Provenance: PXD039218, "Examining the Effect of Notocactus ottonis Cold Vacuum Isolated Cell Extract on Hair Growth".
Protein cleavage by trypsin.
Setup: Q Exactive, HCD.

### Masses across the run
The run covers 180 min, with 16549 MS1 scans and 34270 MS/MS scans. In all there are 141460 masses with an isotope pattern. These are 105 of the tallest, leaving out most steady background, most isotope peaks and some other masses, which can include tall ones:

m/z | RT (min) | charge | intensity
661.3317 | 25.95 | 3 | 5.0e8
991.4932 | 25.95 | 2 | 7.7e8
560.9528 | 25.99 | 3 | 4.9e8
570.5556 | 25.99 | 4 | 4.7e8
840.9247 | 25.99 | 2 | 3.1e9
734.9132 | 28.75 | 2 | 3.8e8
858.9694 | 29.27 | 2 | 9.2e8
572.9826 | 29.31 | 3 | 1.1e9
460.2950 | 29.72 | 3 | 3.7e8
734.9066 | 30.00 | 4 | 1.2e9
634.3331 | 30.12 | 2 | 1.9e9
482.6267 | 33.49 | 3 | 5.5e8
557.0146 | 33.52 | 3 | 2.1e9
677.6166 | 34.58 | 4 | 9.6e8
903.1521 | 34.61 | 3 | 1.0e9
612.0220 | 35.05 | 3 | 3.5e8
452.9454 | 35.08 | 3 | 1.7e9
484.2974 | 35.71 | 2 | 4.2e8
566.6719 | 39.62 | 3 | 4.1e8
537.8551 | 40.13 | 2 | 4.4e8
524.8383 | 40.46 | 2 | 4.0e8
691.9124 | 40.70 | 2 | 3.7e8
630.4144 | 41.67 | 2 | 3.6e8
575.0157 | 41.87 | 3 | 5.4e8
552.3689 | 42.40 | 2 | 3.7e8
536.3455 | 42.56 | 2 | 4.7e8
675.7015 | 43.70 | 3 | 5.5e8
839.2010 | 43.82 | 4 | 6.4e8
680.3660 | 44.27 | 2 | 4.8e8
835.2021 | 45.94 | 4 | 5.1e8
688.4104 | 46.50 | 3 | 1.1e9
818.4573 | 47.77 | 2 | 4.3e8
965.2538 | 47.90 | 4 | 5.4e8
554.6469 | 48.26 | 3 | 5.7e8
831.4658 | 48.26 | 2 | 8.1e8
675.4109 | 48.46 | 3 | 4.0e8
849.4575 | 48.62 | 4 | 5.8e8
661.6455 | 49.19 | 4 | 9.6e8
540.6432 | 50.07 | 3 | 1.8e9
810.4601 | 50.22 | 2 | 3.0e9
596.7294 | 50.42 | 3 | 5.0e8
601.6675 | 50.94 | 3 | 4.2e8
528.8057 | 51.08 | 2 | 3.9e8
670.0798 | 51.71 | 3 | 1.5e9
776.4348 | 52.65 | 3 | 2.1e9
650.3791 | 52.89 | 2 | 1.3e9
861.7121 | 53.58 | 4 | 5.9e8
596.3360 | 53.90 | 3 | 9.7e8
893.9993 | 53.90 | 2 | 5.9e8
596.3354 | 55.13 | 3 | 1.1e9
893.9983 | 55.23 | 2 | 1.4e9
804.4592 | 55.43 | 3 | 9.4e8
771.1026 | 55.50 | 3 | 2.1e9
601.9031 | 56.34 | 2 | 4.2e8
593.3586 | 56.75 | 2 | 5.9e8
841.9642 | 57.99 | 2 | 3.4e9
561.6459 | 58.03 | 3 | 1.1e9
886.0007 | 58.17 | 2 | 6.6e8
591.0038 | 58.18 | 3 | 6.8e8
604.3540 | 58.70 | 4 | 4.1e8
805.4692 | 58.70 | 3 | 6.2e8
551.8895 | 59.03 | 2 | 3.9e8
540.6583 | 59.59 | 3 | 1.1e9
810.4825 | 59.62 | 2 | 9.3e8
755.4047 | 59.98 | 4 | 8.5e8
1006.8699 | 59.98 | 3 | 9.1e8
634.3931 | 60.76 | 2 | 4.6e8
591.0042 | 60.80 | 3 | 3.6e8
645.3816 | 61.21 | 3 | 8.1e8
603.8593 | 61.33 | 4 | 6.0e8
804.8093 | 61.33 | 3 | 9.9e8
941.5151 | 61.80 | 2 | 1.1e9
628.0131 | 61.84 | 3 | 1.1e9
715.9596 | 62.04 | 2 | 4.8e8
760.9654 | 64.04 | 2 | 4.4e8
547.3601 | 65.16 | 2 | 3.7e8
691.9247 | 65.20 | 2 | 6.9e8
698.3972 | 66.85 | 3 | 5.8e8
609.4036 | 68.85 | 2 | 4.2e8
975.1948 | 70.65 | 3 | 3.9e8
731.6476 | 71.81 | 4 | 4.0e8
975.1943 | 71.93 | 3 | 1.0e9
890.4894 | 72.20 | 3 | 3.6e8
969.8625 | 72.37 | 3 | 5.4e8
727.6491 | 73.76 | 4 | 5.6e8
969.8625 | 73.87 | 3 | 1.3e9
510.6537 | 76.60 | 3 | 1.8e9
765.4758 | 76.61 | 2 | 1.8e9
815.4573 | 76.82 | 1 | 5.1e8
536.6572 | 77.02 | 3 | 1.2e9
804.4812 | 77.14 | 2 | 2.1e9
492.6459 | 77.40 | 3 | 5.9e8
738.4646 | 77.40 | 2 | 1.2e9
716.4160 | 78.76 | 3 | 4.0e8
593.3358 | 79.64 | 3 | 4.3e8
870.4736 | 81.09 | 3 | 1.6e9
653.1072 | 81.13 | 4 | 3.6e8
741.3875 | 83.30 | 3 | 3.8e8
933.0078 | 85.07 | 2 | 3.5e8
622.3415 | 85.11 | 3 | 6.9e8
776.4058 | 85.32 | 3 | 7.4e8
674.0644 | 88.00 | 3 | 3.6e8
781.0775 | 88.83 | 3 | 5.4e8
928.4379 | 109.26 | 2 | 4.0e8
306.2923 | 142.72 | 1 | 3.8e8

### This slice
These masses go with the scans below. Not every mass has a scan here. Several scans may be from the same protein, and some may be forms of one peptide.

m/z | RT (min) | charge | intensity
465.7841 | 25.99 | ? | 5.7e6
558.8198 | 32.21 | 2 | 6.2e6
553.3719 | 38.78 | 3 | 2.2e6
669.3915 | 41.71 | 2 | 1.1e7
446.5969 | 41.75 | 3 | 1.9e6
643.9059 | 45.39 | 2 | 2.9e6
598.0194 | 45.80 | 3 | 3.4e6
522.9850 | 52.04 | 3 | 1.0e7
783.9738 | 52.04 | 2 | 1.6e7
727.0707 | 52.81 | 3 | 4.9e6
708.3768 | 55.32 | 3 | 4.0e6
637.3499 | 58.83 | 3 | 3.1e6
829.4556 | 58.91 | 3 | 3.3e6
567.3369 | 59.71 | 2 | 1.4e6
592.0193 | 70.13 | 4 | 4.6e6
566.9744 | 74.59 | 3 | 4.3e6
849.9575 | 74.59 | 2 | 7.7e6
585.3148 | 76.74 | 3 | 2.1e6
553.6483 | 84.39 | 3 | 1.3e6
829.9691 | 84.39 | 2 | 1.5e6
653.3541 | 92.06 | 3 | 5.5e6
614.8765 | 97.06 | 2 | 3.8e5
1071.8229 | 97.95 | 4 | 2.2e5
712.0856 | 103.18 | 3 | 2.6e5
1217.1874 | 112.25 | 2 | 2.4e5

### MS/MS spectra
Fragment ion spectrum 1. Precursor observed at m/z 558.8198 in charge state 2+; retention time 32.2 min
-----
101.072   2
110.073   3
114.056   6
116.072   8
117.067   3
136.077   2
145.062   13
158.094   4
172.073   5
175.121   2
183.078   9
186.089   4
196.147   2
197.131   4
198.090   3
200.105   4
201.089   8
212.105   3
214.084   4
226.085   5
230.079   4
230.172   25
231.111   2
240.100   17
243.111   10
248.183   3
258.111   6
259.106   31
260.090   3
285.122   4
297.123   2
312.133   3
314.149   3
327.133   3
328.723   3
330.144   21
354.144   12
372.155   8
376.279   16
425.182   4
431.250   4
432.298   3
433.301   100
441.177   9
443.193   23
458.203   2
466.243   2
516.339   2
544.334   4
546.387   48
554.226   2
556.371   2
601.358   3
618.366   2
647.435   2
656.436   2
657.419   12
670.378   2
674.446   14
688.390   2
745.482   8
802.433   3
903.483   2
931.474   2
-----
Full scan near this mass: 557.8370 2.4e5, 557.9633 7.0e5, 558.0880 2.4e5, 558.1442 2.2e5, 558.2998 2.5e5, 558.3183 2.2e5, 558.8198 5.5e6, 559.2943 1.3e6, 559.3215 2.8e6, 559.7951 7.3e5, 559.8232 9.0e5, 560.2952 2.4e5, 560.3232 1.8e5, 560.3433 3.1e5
Likeliest peptide: [+42.0106]-ASGNAQIGK[+229.1629] (very strong)
Protein: Peroxiredoxin-2 (Prdx2, Q61171, Mus musculus)
What each peak is: 101.072 immonium Q, 114.056 b1, 117.067 SG-CO internal, 145.062 SG internal, 158.094 NA-CO internal, 172.073 GN internal, 183.078 b2-H2O, 186.089 NA internal, 200.105 AQ internal, 201.089 b2, 230.172 cleaved tag, 240.100 b3-H2O, 243.111 GNA internal, 258.111 b3, 259.106 SGN internal, 314.149 NAQ internal, 330.144 SGNA internal, 354.144 b4-H2O, 372.155 b4, 376.279 y1, 425.182 b5-H2O, 433.301 y2, 443.193 b5, 546.387 y3, 554.226 b6-NH3, 656.436 y4-H2O, 657.419 y4-NH3, 674.446 y4, 745.482 y5

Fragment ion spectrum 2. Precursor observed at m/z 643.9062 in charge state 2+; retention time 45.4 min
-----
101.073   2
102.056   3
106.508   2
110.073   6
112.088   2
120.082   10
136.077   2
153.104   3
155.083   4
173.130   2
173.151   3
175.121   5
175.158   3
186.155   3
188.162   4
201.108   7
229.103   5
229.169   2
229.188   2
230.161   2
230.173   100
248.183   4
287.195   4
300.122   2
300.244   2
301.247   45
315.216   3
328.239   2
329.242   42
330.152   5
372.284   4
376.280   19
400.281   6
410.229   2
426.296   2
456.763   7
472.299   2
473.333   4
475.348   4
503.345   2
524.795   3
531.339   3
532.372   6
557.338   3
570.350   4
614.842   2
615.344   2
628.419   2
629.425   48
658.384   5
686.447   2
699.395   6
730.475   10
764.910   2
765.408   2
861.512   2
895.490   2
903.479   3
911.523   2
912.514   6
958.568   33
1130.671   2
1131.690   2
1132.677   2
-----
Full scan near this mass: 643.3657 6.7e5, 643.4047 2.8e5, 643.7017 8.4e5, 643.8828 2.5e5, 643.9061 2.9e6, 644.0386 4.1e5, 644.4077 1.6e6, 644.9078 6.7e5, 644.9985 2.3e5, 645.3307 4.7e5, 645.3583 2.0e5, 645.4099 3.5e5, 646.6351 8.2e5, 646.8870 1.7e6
Likeliest peptide: [+229.1629]-VPMTPGVK[+229.1629] (very strong)
Protein: Sarcoplasmic/endoplasmic reticulum calcium ATPase 2 (Atp2a2, O55143, Mus musculus)
What each peak is: 155.083 PG internal, 201.108 PM-CO internal, 229.103 PM internal, 230.173 cleaved tag, 301.247 a1, 315.216 y4^2+, 329.242 b1, 330.152 PMT internal, 376.280 y1, 426.296 b2, 475.348 y2, 532.372 y3, 557.338 b3, 629.425 y4, 658.384 b4, 730.475 y5, 861.512 y6, 911.523 b7, 958.568 y7

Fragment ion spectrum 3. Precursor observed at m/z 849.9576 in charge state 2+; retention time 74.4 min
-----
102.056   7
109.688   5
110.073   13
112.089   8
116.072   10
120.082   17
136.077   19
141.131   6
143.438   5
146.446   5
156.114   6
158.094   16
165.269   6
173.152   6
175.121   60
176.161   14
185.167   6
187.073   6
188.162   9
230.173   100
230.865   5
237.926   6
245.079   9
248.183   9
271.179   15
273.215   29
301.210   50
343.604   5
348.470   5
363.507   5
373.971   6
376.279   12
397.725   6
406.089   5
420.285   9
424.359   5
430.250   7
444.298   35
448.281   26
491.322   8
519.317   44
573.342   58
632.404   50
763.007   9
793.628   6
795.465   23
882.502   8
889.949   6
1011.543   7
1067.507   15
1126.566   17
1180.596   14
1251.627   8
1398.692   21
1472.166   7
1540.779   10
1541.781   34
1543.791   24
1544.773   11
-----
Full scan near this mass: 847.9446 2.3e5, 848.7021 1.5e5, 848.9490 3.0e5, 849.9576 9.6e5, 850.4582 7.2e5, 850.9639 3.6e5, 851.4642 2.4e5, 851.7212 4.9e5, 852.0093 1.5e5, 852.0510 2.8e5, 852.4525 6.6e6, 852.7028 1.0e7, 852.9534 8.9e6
Likeliest peptide: [+229.1629]-AFALYSEDEGVLR (very strong)
Protein: Nidogen-2 (Nid2, O88322, Mus musculus)
What each peak is: 102.056 immonium E, 112.089 immonium R-NH3, 120.082 immonium F, 136.077 immonium Y, 158.094 y1-NH3, 175.121 y1, 187.073 EG internal, 230.173 cleaved tag, 245.079 ED internal, 271.179 y2-NH3, 273.215 a1, 301.210 b1, 420.285 a2, 444.298 y4, 448.281 b2, 491.322 a3, 519.317 b3, 573.342 y5, 632.404 b4, 795.465 b5, 882.502 b6, 1011.543 b7, 1067.507 y9, 1126.566 b8, 1180.596 y10, 1251.627 y11, 1398.692 y12

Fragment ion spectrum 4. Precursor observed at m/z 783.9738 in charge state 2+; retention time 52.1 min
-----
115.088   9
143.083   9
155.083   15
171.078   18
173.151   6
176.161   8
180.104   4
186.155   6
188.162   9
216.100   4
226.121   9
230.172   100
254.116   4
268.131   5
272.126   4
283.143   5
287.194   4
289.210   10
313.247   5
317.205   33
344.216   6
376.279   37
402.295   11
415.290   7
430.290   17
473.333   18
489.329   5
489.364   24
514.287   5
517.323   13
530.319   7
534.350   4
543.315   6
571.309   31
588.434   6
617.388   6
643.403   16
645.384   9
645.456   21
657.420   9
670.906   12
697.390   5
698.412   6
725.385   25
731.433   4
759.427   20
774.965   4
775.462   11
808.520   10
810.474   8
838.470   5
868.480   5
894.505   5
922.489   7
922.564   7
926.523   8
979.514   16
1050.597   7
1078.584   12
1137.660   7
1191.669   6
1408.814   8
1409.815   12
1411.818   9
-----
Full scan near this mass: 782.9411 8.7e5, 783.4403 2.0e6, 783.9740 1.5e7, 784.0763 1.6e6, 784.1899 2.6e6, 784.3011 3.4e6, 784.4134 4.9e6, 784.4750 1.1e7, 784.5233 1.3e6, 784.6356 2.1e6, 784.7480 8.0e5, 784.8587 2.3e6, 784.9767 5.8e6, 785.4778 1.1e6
Likeliest peptide: [+229.1629]-SLSQNYGVLK[+229.1629] (very strong)
Protein: Peroxiredoxin-2 (Prdx2, Q61171, Mus musculus)
What each peak is: 230.172 cleaved tag, 289.210 a1, 317.205 b1, 376.279 y1, 402.295 a2, 430.290 b2, 489.329 a3, 489.364 y2, 517.323 b3, 588.434 y3, 617.388 a4, 645.384 b4, 645.456 y4, 731.433 a5, 759.427 b5, 774.965 prec-H2O^2+, 775.462 prec-NH3^2+, 808.520 y5, 922.489 b6, 922.564 y6, 979.514 b7, 1078.584 b8, 1137.660 y8, 1191.669 b9

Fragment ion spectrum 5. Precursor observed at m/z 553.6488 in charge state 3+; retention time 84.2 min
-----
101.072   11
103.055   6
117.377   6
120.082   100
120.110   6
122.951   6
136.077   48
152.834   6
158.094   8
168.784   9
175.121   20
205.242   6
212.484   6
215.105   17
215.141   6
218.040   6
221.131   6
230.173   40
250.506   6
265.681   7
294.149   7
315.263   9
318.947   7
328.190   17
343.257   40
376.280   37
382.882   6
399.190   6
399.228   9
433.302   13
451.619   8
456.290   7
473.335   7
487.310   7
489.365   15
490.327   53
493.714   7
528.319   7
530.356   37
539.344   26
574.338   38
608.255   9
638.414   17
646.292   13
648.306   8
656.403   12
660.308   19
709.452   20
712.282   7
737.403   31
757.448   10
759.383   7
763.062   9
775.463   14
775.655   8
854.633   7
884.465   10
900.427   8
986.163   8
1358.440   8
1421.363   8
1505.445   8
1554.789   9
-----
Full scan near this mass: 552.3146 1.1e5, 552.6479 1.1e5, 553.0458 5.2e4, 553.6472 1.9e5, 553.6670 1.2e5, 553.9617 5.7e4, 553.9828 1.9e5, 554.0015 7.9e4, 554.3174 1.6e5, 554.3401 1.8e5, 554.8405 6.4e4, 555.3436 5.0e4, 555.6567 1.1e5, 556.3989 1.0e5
Likeliest peptide: [+229.1629]-LFPSTFYSAQLR (very strong)
Protein: Tenascin XB (Tnxb, A0A5F8MPH8, Mus musculus)
What each peak is: 101.072 immonium Q, 120.082 immonium F, 136.077 immonium Y, 158.094 y1-NH3, 175.121 y1, 230.173 cleaved tag, 315.263 a1, 343.257 b1, 490.327 b2, 574.338 y5, 656.403 b4-H2O, 737.403 y6, 757.448 b5-H2O, 775.463 b5, 884.465 y7

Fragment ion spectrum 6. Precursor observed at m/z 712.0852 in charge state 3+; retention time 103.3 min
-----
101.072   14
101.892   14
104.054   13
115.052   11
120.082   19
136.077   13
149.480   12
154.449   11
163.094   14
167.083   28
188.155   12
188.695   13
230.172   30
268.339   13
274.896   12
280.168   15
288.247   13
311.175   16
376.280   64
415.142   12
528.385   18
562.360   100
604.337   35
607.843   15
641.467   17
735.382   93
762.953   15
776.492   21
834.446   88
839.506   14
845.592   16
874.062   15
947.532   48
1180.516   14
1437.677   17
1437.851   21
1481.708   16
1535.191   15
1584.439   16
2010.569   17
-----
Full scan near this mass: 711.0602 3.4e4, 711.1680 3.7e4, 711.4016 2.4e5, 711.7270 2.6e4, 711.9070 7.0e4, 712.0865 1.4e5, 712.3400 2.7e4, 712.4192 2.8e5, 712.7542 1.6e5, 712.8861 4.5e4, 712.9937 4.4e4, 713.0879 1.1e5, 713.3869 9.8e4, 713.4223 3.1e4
Likeliest peptide: [+229.1629]-TC[+57.0215]LMVLPSVQTIWK[+229.1629] (very strong)
Protein: Caveolin-2 (Cav2, Q9WVC3, Mus musculus)
What each peak is: 101.072 immonium Q, 104.054 immonium M, 230.172 cleaved tag, 376.280 y1, 562.360 y2, 604.337 b3, 735.382 b4, 776.492 y4, 834.446 b5, 947.532 b6

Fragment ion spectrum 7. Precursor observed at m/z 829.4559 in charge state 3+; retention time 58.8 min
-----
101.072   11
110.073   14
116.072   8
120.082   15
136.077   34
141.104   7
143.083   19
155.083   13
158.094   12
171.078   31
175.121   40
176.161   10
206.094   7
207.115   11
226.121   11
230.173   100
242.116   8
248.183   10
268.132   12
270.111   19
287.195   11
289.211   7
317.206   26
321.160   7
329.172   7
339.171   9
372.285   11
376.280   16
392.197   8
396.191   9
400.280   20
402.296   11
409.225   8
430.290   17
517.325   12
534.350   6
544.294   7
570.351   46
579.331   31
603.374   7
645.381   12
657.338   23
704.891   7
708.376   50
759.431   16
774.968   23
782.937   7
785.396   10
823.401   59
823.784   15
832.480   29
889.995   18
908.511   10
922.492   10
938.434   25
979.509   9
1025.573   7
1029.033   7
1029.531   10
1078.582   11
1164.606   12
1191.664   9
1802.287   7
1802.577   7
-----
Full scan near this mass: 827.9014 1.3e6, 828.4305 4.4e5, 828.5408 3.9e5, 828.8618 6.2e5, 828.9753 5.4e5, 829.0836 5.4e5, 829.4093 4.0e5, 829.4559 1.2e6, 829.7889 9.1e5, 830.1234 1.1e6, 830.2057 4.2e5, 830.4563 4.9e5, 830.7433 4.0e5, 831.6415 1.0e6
Relative to scan 4, this peptide measures about 919.41 Da heavier. Shared peaks include scan 4's b2, b3, b4, b5, b6, b7, b8 and b9.
Likeliest peptide: [+229.1629]-SLSQNYGVLK[+229.1629]N[+0.9840]DEGIAYR (very strong)
Protein: Peroxiredoxin-2 (Prdx2, Q61171, Mus musculus)
What each peak is: 101.072 immonium Q, 136.077 immonium Y, 158.094 y1-NH3, 175.121 y1, 230.173 cleaved tag, 289.211 a1, 317.206 b1, 321.160 y2-NH3, 392.197 y3-NH3, 402.296 a2, 409.225 y3, 430.290 b2, 517.325 b3, 579.331 y5, 645.381 b4, 704.891 y10^2+, 708.376 y6, 759.431 b5, 774.968 b10^2+, 782.937 y12^2+, 823.401 y7, 823.784 prec-NH3^3+, 832.480 b11^2+, 889.995 b12^2+, 922.492 b6, 938.434 y8, 979.509 b7, 1029.033 y16^2+, 1029.531 y16^2+ 13C, 1078.582 b8, 1191.664 b9

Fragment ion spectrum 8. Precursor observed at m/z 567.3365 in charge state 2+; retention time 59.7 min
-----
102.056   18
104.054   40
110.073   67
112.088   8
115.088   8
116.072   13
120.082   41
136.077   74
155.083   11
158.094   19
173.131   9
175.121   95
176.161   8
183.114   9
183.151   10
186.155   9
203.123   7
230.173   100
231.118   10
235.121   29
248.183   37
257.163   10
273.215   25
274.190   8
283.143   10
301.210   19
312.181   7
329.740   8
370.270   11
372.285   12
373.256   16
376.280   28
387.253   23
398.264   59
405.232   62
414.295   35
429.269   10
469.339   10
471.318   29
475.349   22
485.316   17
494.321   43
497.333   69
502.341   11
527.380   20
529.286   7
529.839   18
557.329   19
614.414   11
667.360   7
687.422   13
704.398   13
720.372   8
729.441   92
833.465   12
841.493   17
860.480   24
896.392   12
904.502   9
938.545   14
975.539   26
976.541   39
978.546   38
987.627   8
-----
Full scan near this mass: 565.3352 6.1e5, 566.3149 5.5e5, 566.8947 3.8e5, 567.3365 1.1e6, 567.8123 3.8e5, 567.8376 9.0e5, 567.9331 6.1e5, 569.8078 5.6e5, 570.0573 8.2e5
Likeliest peptide: [+229.1629]-ALLSDMVR (very strong)
Protein: Transcription elongation regulator 1 (Tcerg1, Q8CGF7, Mus musculus)
What each peak is: 104.054 immonium M, 112.088 immonium R-NH3, 158.094 y1-NH3, 175.121 y1, 230.173 cleaved tag, 257.163 y2-NH3, 273.215 a1, 274.190 y2, 301.210 b1, 405.232 y3, 414.295 b2, 527.380 b3, 614.414 b4, 720.372 y6, 729.441 b5, 833.465 y7, 860.480 b6

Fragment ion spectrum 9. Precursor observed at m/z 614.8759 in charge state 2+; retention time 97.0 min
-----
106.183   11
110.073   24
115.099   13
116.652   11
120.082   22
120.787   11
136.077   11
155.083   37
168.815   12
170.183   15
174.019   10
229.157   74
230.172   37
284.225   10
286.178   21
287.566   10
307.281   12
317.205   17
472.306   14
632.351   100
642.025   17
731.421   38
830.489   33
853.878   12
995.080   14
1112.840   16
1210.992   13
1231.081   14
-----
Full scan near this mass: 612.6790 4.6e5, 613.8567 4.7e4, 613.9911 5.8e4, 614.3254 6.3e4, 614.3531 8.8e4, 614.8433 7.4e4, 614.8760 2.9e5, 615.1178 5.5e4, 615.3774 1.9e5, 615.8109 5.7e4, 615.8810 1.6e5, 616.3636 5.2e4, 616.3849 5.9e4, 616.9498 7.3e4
Likeliest peptide: [+229.1629]-SVTDVVIGPL (very strong)
Protein: Caveolin-2 (Cav2, Q9WVC3, Mus musculus)
What each peak is: 155.083 GP internal, 229.157 y2, 230.172 cleaved tag, 286.178 y3, 317.205 b1, 632.351 b4, 731.421 b5, 830.489 b6

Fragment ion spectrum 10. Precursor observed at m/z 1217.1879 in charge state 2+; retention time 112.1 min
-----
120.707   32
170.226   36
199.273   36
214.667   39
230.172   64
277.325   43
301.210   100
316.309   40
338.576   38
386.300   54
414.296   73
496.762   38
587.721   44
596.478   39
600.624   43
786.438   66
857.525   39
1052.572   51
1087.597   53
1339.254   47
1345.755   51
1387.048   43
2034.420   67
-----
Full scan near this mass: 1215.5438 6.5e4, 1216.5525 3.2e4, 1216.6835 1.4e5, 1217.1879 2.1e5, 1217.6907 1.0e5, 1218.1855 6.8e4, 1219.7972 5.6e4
Likeliest peptide: [+229.1629]-AIWGESLTPPVLTSFTTGGLR isolated at M+1 (strong)
Protein: Tenascin XB (Tnxb, A0A5F8MPH8, Mus musculus)
What each peak is: 230.172 cleaved tag, 301.210 b1, 386.300 a2, 414.296 b2, 786.438 b5, 1052.572 y10, 1087.597 b8, 1345.755 y13

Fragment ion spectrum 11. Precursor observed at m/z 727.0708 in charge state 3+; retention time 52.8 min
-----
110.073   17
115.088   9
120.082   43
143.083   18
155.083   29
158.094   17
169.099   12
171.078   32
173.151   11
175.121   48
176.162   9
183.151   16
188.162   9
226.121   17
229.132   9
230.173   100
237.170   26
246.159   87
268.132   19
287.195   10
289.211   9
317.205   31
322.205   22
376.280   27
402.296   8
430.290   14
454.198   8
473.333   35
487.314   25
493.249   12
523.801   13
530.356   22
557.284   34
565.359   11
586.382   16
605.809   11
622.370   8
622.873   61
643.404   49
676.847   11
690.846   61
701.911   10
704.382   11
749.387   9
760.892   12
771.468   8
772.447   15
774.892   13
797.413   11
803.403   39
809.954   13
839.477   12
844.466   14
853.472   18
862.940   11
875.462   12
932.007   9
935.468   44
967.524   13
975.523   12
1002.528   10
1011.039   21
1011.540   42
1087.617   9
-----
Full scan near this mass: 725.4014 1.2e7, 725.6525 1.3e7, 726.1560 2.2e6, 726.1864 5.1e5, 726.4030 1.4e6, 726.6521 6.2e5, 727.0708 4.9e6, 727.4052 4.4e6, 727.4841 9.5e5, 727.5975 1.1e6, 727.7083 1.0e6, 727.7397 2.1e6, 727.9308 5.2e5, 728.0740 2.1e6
Likeliest peptide: [+229.1629]-SLGVGEK[+229.1629]DWTSSVEAR (very strong)
Protein: 182 kDa tankyrase-1-binding protein (Tnks1bp1, P58871, Mus musculus)
What each peak is: 158.094 y1-NH3, 175.121 y1, 229.132 y2-NH3, 230.173 cleaved tag, 246.159 y2, 289.211 a1, 317.205 b1, 402.296 a2, 430.290 b2, 487.314 b3, 565.359 b7^2+, 586.382 b4, 622.873 b8^2+, 643.404 b5, 704.382 y10^2+, 749.387 y7, 772.447 b6, 797.413 y12^2+, 809.954 b11^2+, 844.466 b12-H2O^2+, 853.472 b12^2+, 875.462 y14^2+, 932.007 y15^2+, 935.468 y8, 967.524 b14^2+

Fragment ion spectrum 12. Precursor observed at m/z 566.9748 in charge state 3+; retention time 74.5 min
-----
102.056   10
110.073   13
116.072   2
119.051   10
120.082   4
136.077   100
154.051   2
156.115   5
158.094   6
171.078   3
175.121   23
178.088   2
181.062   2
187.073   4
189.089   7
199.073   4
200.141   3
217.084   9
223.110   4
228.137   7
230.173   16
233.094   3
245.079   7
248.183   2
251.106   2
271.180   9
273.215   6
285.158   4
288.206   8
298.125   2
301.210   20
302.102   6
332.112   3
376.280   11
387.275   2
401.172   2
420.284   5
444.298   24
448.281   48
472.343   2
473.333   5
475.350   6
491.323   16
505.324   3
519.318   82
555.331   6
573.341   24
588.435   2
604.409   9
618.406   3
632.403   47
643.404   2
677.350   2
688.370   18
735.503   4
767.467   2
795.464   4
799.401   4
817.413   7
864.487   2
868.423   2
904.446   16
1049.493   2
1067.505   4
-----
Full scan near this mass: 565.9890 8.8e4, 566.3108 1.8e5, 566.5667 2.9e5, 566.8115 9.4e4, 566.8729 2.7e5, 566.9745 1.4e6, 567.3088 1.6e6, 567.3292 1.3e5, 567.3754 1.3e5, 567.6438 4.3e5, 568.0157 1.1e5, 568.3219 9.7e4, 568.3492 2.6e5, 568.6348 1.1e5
The same neutral mass as scan 3, at another charge and at about the same time. The peaks in common include that scan's b2, b3, b4, b5, y1, y4, y5 and y9.
Likeliest peptide: [+229.1629]-AFALYSEDEGVLR (very strong)
Protein: Nidogen-2 (Nid2, O88322, Mus musculus)
What each peak is: 102.056 immonium E, 120.082 immonium F, 136.077 immonium Y, 158.094 y1-NH3, 175.121 y1, 187.073 EG internal, 189.089 SE-CO internal, 199.073 SE-H2O internal, 217.084 SE internal, 223.110 YS-CO internal, 230.173 cleaved tag, 233.094 YS-H2O internal, 245.079 ED internal, 251.106 YS internal, 271.180 y2-NH3, 273.215 a1, 288.206 y2, 301.210 b1, 302.102 DEG internal, 332.112 SED internal, 387.275 y3, 401.172 DEGV internal, 420.284 a2, 444.298 y4, 448.281 b2, 491.323 a3, 519.318 b3, 555.331 y5-H2O, 573.341 y5, 604.409 a4, 632.403 b4, 688.370 y6, 795.464 b5, 799.401 y7-H2O, 817.413 y7, 864.487 b6-H2O, 904.446 y8, 1049.493 y9-H2O, 1067.505 y9

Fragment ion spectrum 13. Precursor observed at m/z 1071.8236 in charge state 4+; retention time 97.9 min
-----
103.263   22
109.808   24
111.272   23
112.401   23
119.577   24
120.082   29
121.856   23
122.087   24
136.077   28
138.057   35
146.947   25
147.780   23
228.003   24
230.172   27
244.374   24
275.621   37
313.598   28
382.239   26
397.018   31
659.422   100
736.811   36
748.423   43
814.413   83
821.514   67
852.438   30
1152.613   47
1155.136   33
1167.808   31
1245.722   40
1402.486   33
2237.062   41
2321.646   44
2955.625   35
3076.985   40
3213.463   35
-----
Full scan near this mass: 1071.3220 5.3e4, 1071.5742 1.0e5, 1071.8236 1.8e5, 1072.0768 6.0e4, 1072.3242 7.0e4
Likeliest peptide: [+229.1629]-QVYQIVK[+229.1629]PLNPNFC[+57.0215]FLQC[+57.0215]TSAYPLQPEDANLR isolated at M+2 (weak)
Protein: N-acetylneuraminate-9-phosphate synthase (Nans, Q99J77, Mus musculus), if the peptide is right
What each peak is: 120.082 immonium F, 136.077 immonium Y, 230.172 cleaved tag, 659.422 b7^2+, 748.423 b4, 814.413 y7, 821.514 b10^2+, 1152.613 y10

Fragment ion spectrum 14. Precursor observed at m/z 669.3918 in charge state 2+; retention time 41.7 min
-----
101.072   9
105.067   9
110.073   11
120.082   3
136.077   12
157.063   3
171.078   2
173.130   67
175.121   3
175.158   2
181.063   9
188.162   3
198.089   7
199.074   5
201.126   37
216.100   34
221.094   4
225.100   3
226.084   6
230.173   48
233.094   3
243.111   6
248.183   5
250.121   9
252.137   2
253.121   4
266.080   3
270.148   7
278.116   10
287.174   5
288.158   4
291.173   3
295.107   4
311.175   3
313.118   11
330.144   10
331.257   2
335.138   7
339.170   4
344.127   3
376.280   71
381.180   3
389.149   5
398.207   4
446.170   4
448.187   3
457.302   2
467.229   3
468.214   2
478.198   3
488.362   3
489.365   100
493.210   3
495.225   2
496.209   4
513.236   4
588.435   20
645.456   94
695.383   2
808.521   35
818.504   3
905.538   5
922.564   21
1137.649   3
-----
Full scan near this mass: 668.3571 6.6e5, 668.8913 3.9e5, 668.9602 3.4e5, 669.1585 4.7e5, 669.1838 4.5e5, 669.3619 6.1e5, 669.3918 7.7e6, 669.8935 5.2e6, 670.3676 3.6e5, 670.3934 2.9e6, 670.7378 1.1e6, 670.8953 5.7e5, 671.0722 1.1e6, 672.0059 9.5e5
Compared with scan 4, the neutral mass is about 229.16 Da lighter. The peaks in common include that scan's y1, y2, y3, y4, y5, y6 and y8. Moved by the same mass: scan 4's b2 to 201.126, b3 to 288.158.
Likeliest peptide: SLSQNYGVLK[+229.1629] (very strong)
Protein: Peroxiredoxin-2 (Prdx2, Q61171, Mus musculus)
What each peak is: 101.072 immonium Q, 136.077 immonium Y, 173.130 a2, 198.089 SQ-H2O internal, 201.126 b2, 216.100 SQ internal, 221.094 YG internal, 230.173 cleaved tag, 243.111 QN internal, 250.121 NY-CO internal, 270.148 b3-H2O, 278.116 NY internal, 288.158 b3, 330.144 SQN internal, 335.138 NYG internal, 376.280 y1, 398.207 b4-H2O, 489.365 y2, 493.210 SQNY internal, 513.236 b5-NH3, 588.435 y3, 645.456 y4, 808.521 y5, 905.538 y6-NH3, 922.564 y6, 1137.649 y8

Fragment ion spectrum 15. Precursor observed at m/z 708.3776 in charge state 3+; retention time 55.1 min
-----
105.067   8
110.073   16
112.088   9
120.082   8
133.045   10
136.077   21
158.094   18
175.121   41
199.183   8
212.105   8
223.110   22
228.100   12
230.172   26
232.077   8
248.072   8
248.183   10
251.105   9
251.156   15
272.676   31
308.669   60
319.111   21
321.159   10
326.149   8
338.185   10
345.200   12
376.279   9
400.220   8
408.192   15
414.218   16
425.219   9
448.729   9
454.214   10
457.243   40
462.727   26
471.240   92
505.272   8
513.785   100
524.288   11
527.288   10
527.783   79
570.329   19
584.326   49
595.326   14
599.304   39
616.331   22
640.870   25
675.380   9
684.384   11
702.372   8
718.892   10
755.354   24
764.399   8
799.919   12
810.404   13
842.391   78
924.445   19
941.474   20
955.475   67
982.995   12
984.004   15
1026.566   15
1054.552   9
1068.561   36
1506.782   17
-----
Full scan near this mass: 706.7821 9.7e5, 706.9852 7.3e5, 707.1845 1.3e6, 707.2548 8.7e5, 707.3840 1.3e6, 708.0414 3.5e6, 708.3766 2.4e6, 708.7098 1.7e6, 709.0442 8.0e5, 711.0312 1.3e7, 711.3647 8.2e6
Likeliest peptide: [+229.1629]-DRDPNNLLISC[+57.0215]AVSYR isolated at M+1 (very strong)
Protein: Tenascin XB (Tnxb, A0A5F8MPH8, Mus musculus)
What each peak is: 112.088 immonium R-NH3, 133.045 immonium C(cam), 136.077 immonium Y, 158.094 y1-NH3, 175.121 y1, 212.105 PN internal, 223.110 SY-CO internal, 230.172 cleaved tag, 232.077 C[+57.0215]A internal, 248.072 SC[+57.0215] internal, 251.105 SY internal, 251.156 b2^2+, 308.669 b3^2+, 319.111 SC[+57.0215]A internal, 321.159 y2-NH3, 326.149 PNN internal, 338.185 y2, 345.200 b1, 408.192 y3-NH3, 414.218 b5^2+, 425.219 y3, 462.727 b6-NH3^2+, 471.240 b6^2+, 524.288 y4, 527.783 b7^2+, 584.326 b8^2+, 595.326 y5, 599.304 b3-NH3, 616.331 b3, 640.870 b9^2+, 675.380 b10-H2O^2+, 684.384 b10^2+, 702.372 prec-NH3^3+, 755.354 y6, 764.399 b11^2+, 799.919 b12^2+, 810.404 b5-NH3, 842.391 y7, 924.445 b6-NH3, 941.474 b6, 955.475 y8, 1026.566 a7, 1054.552 b7, 1068.561 y9, 1506.782 y13

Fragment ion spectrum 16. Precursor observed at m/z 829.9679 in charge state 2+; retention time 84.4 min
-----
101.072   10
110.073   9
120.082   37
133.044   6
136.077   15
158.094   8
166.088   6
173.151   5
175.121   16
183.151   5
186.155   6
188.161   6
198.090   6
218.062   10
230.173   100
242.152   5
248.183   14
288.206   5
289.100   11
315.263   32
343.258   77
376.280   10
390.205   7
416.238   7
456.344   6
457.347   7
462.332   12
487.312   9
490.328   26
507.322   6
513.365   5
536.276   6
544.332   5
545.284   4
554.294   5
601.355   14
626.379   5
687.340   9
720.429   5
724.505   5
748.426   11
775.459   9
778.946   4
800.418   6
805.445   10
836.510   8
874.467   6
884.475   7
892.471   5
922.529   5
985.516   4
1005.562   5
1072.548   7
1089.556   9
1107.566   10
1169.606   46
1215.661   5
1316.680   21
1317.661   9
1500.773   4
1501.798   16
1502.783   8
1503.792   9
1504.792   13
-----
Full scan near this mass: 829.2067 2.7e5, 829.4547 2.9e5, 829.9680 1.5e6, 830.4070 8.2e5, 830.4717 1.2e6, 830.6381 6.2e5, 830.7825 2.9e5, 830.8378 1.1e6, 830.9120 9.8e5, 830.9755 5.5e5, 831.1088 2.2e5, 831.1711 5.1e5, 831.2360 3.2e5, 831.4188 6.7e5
The same neutral mass as scan 5, in a different charge state and at about the same time. The peaks in common include that scan's b1, b2, b5, y1 and y7.
Likeliest peptide: [+229.1629]-LFPSTFYSAQLR (very strong)
Protein: Tenascin XB (Tnxb, A0A5F8MPH8, Mus musculus)
What each peak is: 101.072 immonium Q, 120.082 immonium F, 136.077 immonium Y, 158.094 y1-NH3, 175.121 y1, 230.173 cleaved tag, 242.152 QL internal, 288.206 y2, 315.263 a1, 343.258 b1, 462.332 a2, 487.312 y4, 490.328 b2, 775.459 b5, 884.475 y7, 922.529 b6, 985.516 y8, 1072.548 y9, 1169.606 y10, 1316.680 y11

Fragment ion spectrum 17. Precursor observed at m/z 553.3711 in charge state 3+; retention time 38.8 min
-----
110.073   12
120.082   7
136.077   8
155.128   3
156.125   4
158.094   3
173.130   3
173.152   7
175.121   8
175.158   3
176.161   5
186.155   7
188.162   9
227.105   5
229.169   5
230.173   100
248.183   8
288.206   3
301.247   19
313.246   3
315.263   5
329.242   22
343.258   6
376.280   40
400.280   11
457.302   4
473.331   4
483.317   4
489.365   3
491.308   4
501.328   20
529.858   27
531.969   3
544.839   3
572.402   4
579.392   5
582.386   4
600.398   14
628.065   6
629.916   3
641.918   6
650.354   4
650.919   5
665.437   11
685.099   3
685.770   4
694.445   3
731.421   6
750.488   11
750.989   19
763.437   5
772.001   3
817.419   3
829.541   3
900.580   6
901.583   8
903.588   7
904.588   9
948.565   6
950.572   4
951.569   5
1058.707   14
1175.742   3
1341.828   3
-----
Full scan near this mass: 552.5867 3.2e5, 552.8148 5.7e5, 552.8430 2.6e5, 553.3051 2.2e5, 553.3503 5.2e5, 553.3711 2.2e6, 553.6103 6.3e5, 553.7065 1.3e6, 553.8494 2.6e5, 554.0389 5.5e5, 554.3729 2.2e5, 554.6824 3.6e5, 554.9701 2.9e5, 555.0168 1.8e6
Likeliest peptide: [+229.1629]-VATVPIK[+229.1629]DK[+229.1629] (very strong)
Protein: Microtubule-associated protein 4 (Map4, P27546, Mus musculus)
What each peak is: 230.173 cleaved tag, 301.247 a1, 329.242 b1, 376.280 y1, 400.280 b2, 473.331 a3, 483.317 b3-H2O, 491.308 y2, 501.328 b3, 529.858 y5^2+, 572.402 a4, 579.392 y6^2+, 582.386 b4-H2O, 600.398 b4, 629.916 y7^2+, 641.918 b8^2+, 665.437 y8^2+, 1058.707 y5

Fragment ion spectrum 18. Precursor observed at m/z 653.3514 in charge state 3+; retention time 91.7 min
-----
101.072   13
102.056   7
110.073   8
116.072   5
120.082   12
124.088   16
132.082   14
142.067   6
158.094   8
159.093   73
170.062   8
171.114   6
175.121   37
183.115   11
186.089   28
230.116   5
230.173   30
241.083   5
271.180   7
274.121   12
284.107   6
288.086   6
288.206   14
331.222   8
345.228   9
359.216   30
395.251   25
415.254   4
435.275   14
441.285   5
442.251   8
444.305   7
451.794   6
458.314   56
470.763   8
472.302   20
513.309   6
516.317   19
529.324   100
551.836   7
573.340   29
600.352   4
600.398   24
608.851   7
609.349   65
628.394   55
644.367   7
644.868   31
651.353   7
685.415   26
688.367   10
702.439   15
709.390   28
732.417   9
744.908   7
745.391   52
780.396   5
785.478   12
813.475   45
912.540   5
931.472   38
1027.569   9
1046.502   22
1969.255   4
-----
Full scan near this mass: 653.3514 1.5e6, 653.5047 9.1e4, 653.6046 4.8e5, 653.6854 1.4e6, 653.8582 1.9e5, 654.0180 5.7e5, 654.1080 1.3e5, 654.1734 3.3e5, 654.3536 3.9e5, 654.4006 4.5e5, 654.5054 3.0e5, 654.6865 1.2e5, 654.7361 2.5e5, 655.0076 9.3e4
Likeliest peptide: [+229.1629]-ELGVGQVDWGDDLGLR (very strong)
Protein: 182 kDa tankyrase-1-binding protein (Tnks1bp1, P58871, Mus musculus)
What each peak is: 101.072 immonium Q, 102.056 immonium E, 158.094 y1-NH3, 159.093 immonium W, 171.114 LG internal, 175.121 y1, 186.089 GQ internal, 230.173 cleaved tag, 271.180 y2-NH3, 288.086 GDD internal, 288.206 y2, 331.222 a1, 345.228 y3, 359.216 b1, 441.285 y4-NH3, 444.305 a2, 458.314 y4, 472.302 b2, 529.324 b3, 573.340 y5, 600.398 a4, 628.394 b4, 685.415 b5, 688.367 y6, 745.391 y7, 785.478 a6, 813.475 b6, 912.540 b7, 931.472 y8, 1027.569 b8, 1046.502 y9

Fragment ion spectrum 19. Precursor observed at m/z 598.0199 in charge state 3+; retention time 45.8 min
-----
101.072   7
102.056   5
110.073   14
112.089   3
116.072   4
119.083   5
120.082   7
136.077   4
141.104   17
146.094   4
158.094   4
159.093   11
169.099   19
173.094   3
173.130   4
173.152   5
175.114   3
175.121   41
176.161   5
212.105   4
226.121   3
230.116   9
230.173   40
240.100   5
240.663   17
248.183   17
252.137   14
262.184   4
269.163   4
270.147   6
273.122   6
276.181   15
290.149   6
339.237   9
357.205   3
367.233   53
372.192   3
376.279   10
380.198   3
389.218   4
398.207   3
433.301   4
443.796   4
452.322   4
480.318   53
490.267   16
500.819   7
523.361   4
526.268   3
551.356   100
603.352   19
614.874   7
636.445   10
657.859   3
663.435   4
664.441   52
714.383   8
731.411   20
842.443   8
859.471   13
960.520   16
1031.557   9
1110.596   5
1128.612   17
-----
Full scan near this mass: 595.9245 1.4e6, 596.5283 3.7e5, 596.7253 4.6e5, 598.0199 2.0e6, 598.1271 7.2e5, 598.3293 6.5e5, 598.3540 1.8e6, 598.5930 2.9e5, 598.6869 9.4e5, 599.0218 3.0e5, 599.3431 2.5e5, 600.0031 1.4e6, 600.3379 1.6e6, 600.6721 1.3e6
Likeliest peptide: [+229.1629]-HLAIPATQQLTVDR (very strong)
Protein: Nidogen-2 (Nid2, O88322, Mus musculus)
What each peak is: 101.072 immonium Q, 110.073 immonium H, 112.089 immonium R-NH3, 141.104 PA-CO internal, 158.094 y1-NH3, 169.099 PA internal, 173.094 AT internal, 175.121 y1, 212.105 TQ-H2O internal, 230.116 TQ internal, 230.173 cleaved tag, 240.663 b2^2+, 252.137 PAT-H2O internal, 270.147 PAT internal, 273.122 y2-NH3, 276.181 b3^2+, 290.149 y2, 339.237 a1, 357.205 y6-H2O^2+, 367.233 b1, 372.192 y3-NH3, 389.218 y3, 398.207 PATQ internal, 452.322 a2, 480.318 b2, 490.267 y4, 523.361 a3, 526.268 PATQQ internal, 551.356 b3, 603.352 y5, 636.445 a4, 664.441 b4, 714.383 y6-NH3, 731.411 y6, 842.443 y7-NH3, 859.471 y7, 960.520 y8, 1031.557 y9, 1110.596 y10-H2O, 1128.612 y10

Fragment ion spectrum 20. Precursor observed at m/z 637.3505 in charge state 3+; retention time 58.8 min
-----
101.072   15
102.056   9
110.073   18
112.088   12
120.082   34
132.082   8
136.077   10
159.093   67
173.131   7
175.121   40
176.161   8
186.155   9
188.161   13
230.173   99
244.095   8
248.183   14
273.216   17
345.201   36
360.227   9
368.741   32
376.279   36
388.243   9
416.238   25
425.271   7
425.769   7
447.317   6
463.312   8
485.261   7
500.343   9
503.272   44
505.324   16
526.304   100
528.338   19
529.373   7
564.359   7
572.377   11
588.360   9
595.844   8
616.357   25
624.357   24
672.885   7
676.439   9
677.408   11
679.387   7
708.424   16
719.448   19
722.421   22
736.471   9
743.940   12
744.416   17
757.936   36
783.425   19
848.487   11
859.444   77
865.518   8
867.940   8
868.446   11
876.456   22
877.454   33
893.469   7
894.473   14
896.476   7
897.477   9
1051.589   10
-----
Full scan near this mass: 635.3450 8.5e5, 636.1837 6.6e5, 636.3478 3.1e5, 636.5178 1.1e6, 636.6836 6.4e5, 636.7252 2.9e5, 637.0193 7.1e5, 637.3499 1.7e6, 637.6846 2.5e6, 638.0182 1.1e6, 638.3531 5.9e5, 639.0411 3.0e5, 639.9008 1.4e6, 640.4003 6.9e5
Likeliest peptide: [+229.1629]-DASLQDWEFGK[+229.1629]R (very strong)
Protein: 182 kDa tankyrase-1-binding protein (Tnks1bp1, P58871, Mus musculus)
What each peak is: 101.072 immonium Q, 102.056 immonium E, 112.088 immonium R-NH3, 120.082 immonium F, 159.093 immonium W, 175.121 y1, 230.173 cleaved tag, 244.095 QD internal, 345.201 b1, 360.227 y4-NH3^2+, 368.741 y4^2+, 388.243 a2, 416.238 b2, 485.261 b3-H2O, 503.272 b3, 526.304 y6^2+, 572.377 y3-NH3, 588.360 a4, 616.357 b4, 719.448 y4-NH3, 736.471 y4, 744.416 b5, 783.425 y11^2+, 848.487 y5-NH3, 859.444 b6, 865.518 y5, 1051.589 y6

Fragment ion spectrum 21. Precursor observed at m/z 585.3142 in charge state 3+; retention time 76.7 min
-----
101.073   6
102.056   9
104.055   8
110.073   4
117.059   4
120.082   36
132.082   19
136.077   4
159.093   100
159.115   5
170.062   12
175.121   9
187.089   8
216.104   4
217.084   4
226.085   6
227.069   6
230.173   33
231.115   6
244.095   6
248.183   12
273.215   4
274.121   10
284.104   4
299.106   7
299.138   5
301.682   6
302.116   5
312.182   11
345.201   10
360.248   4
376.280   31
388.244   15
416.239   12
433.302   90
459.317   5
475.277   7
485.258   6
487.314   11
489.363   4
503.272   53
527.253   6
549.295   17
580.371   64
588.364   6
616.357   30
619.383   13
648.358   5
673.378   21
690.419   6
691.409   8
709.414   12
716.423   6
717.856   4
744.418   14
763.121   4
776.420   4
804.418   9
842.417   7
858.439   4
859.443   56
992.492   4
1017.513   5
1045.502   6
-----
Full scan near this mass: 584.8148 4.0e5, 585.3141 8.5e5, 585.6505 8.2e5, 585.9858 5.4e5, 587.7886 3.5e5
Compared with scan 20, this peptide measures about 156.11 Da lighter. The peaks in common include that scan's b1, b2, b3, b4, b5 and b6. Moved by the same mass: that scan's y4 to 580.371 (y3 here), y5 to 709.414 (y4 here).
Likeliest peptide: [+229.1629]-DASLQDWEFGK[+229.1629] (very strong)
Protein: 182 kDa tankyrase-1-binding protein (Tnks1bp1, P58871, Mus musculus)
What each peak is: 101.073 immonium Q, 102.056 immonium E, 120.082 immonium F, 159.093 immonium W, 230.173 cleaved tag, 244.095 QD internal, 274.121 DW-CO internal, 302.116 DW internal, 345.201 b1, 376.280 y1, 388.244 a2, 416.239 b2, 433.302 y2, 475.277 a3, 485.258 b3-H2O, 503.272 b3, 580.371 y3, 588.364 a4, 616.357 b4, 691.409 y4-H2O, 709.414 y4, 716.423 a5, 744.418 b5, 842.417 b6-NH3, 859.443 b6

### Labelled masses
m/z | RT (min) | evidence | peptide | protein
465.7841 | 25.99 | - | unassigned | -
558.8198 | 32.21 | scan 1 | [+42.0106]-ASGNAQIGK[+229.1629] | Prdx2
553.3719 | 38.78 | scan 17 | [+229.1629]-VATVPIK[+229.1629]DK[+229.1629] | Map4
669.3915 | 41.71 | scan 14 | SLSQNYGVLK[+229.1629] | Prdx2
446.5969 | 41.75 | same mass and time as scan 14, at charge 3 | SLSQNYGVLK[+229.1629] | Prdx2
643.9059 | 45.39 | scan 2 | [+229.1629]-VPMTPGVK[+229.1629] | Atp2a2
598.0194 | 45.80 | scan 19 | [+229.1629]-HLAIPATQQLTVDR | Nid2
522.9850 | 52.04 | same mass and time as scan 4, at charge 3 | [+229.1629]-SLSQNYGVLK[+229.1629] | Prdx2
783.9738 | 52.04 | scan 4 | [+229.1629]-SLSQNYGVLK[+229.1629] | Prdx2
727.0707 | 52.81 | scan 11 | [+229.1629]-SLGVGEK[+229.1629]DWTSSVEAR | Tnks1bp1
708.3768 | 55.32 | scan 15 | [+229.1629]-DRDPNNLLISC[+57.0215]AVSYR isolated at M+1 | Tnxb
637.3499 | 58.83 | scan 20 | [+229.1629]-DASLQDWEFGK[+229.1629]R | Tnks1bp1
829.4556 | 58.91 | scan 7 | [+229.1629]-SLSQNYGVLK[+229.1629]N[+0.9840]DEGIAYR | Prdx2
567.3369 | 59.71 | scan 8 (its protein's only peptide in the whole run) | [+229.1629]-ALLSDMVR | Tcerg1 (rests on one peptide)
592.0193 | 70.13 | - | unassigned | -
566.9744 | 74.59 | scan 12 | [+229.1629]-AFALYSEDEGVLR | Nid2
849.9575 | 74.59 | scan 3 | [+229.1629]-AFALYSEDEGVLR | Nid2
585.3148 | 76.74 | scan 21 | [+229.1629]-DASLQDWEFGK[+229.1629] | Tnks1bp1
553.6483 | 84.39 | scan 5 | [+229.1629]-LFPSTFYSAQLR | Tnxb
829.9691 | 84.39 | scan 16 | [+229.1629]-LFPSTFYSAQLR | Tnxb
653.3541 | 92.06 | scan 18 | [+229.1629]-ELGVGQVDWGDDLGLR | Tnks1bp1
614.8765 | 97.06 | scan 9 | [+229.1629]-SVTDVVIGPL | Cav2
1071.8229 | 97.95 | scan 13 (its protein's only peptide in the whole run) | [+229.1629]-QVYQIVK[+229.1629]PLNPNFC[+57.0215]FLQC[+57.0215]TSAYPLQPEDANLR isolated at M+2 (uncertain) | Nans, if the peptide is right (rests on one peptide)
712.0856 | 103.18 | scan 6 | [+229.1629]-TC[+57.0215]LMVLPSVQTIWK[+229.1629] | Cav2
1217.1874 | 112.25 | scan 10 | [+229.1629]-AIWGESLTPPVLTSFTTGGLR isolated at M+1 | Tnxb

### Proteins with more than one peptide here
- Scans 1, 4, 7 and 14: 3 peptides of Peroxiredoxin-2 (Prdx2, Q61171, Mus musculus). These scans cover residues 2-10 and 110-127 of its 198 residues.
- Scans 3, 12 and 19: 2 peptides of Nidogen-2 (Nid2, O88322, Mus musculus). These scans cover residues 738-764 of its 1403 residues.
- Scans 5, 10, 15 and 16: 3 peptides of Tenascin XB (Tnxb, A0A5F8MPH8, Mus musculus). These scans cover residues 4103-4135 and 4284-4299 of its 4356 residues.
- Scans 6 and 9: 2 peptides of Caveolin-2 (Cav2, Q9WVC3, Mus musculus). These scans cover residues 121-144 of its 162 residues.
- Scans 11, 18, 20 and 21: 4 peptides of 182 kDa tankyrase-1-binding protein (Tnks1bp1, P58871, Mus musculus). These scans cover residues 874-885, 1212-1227 and 1296-1311 of its 1720 residues.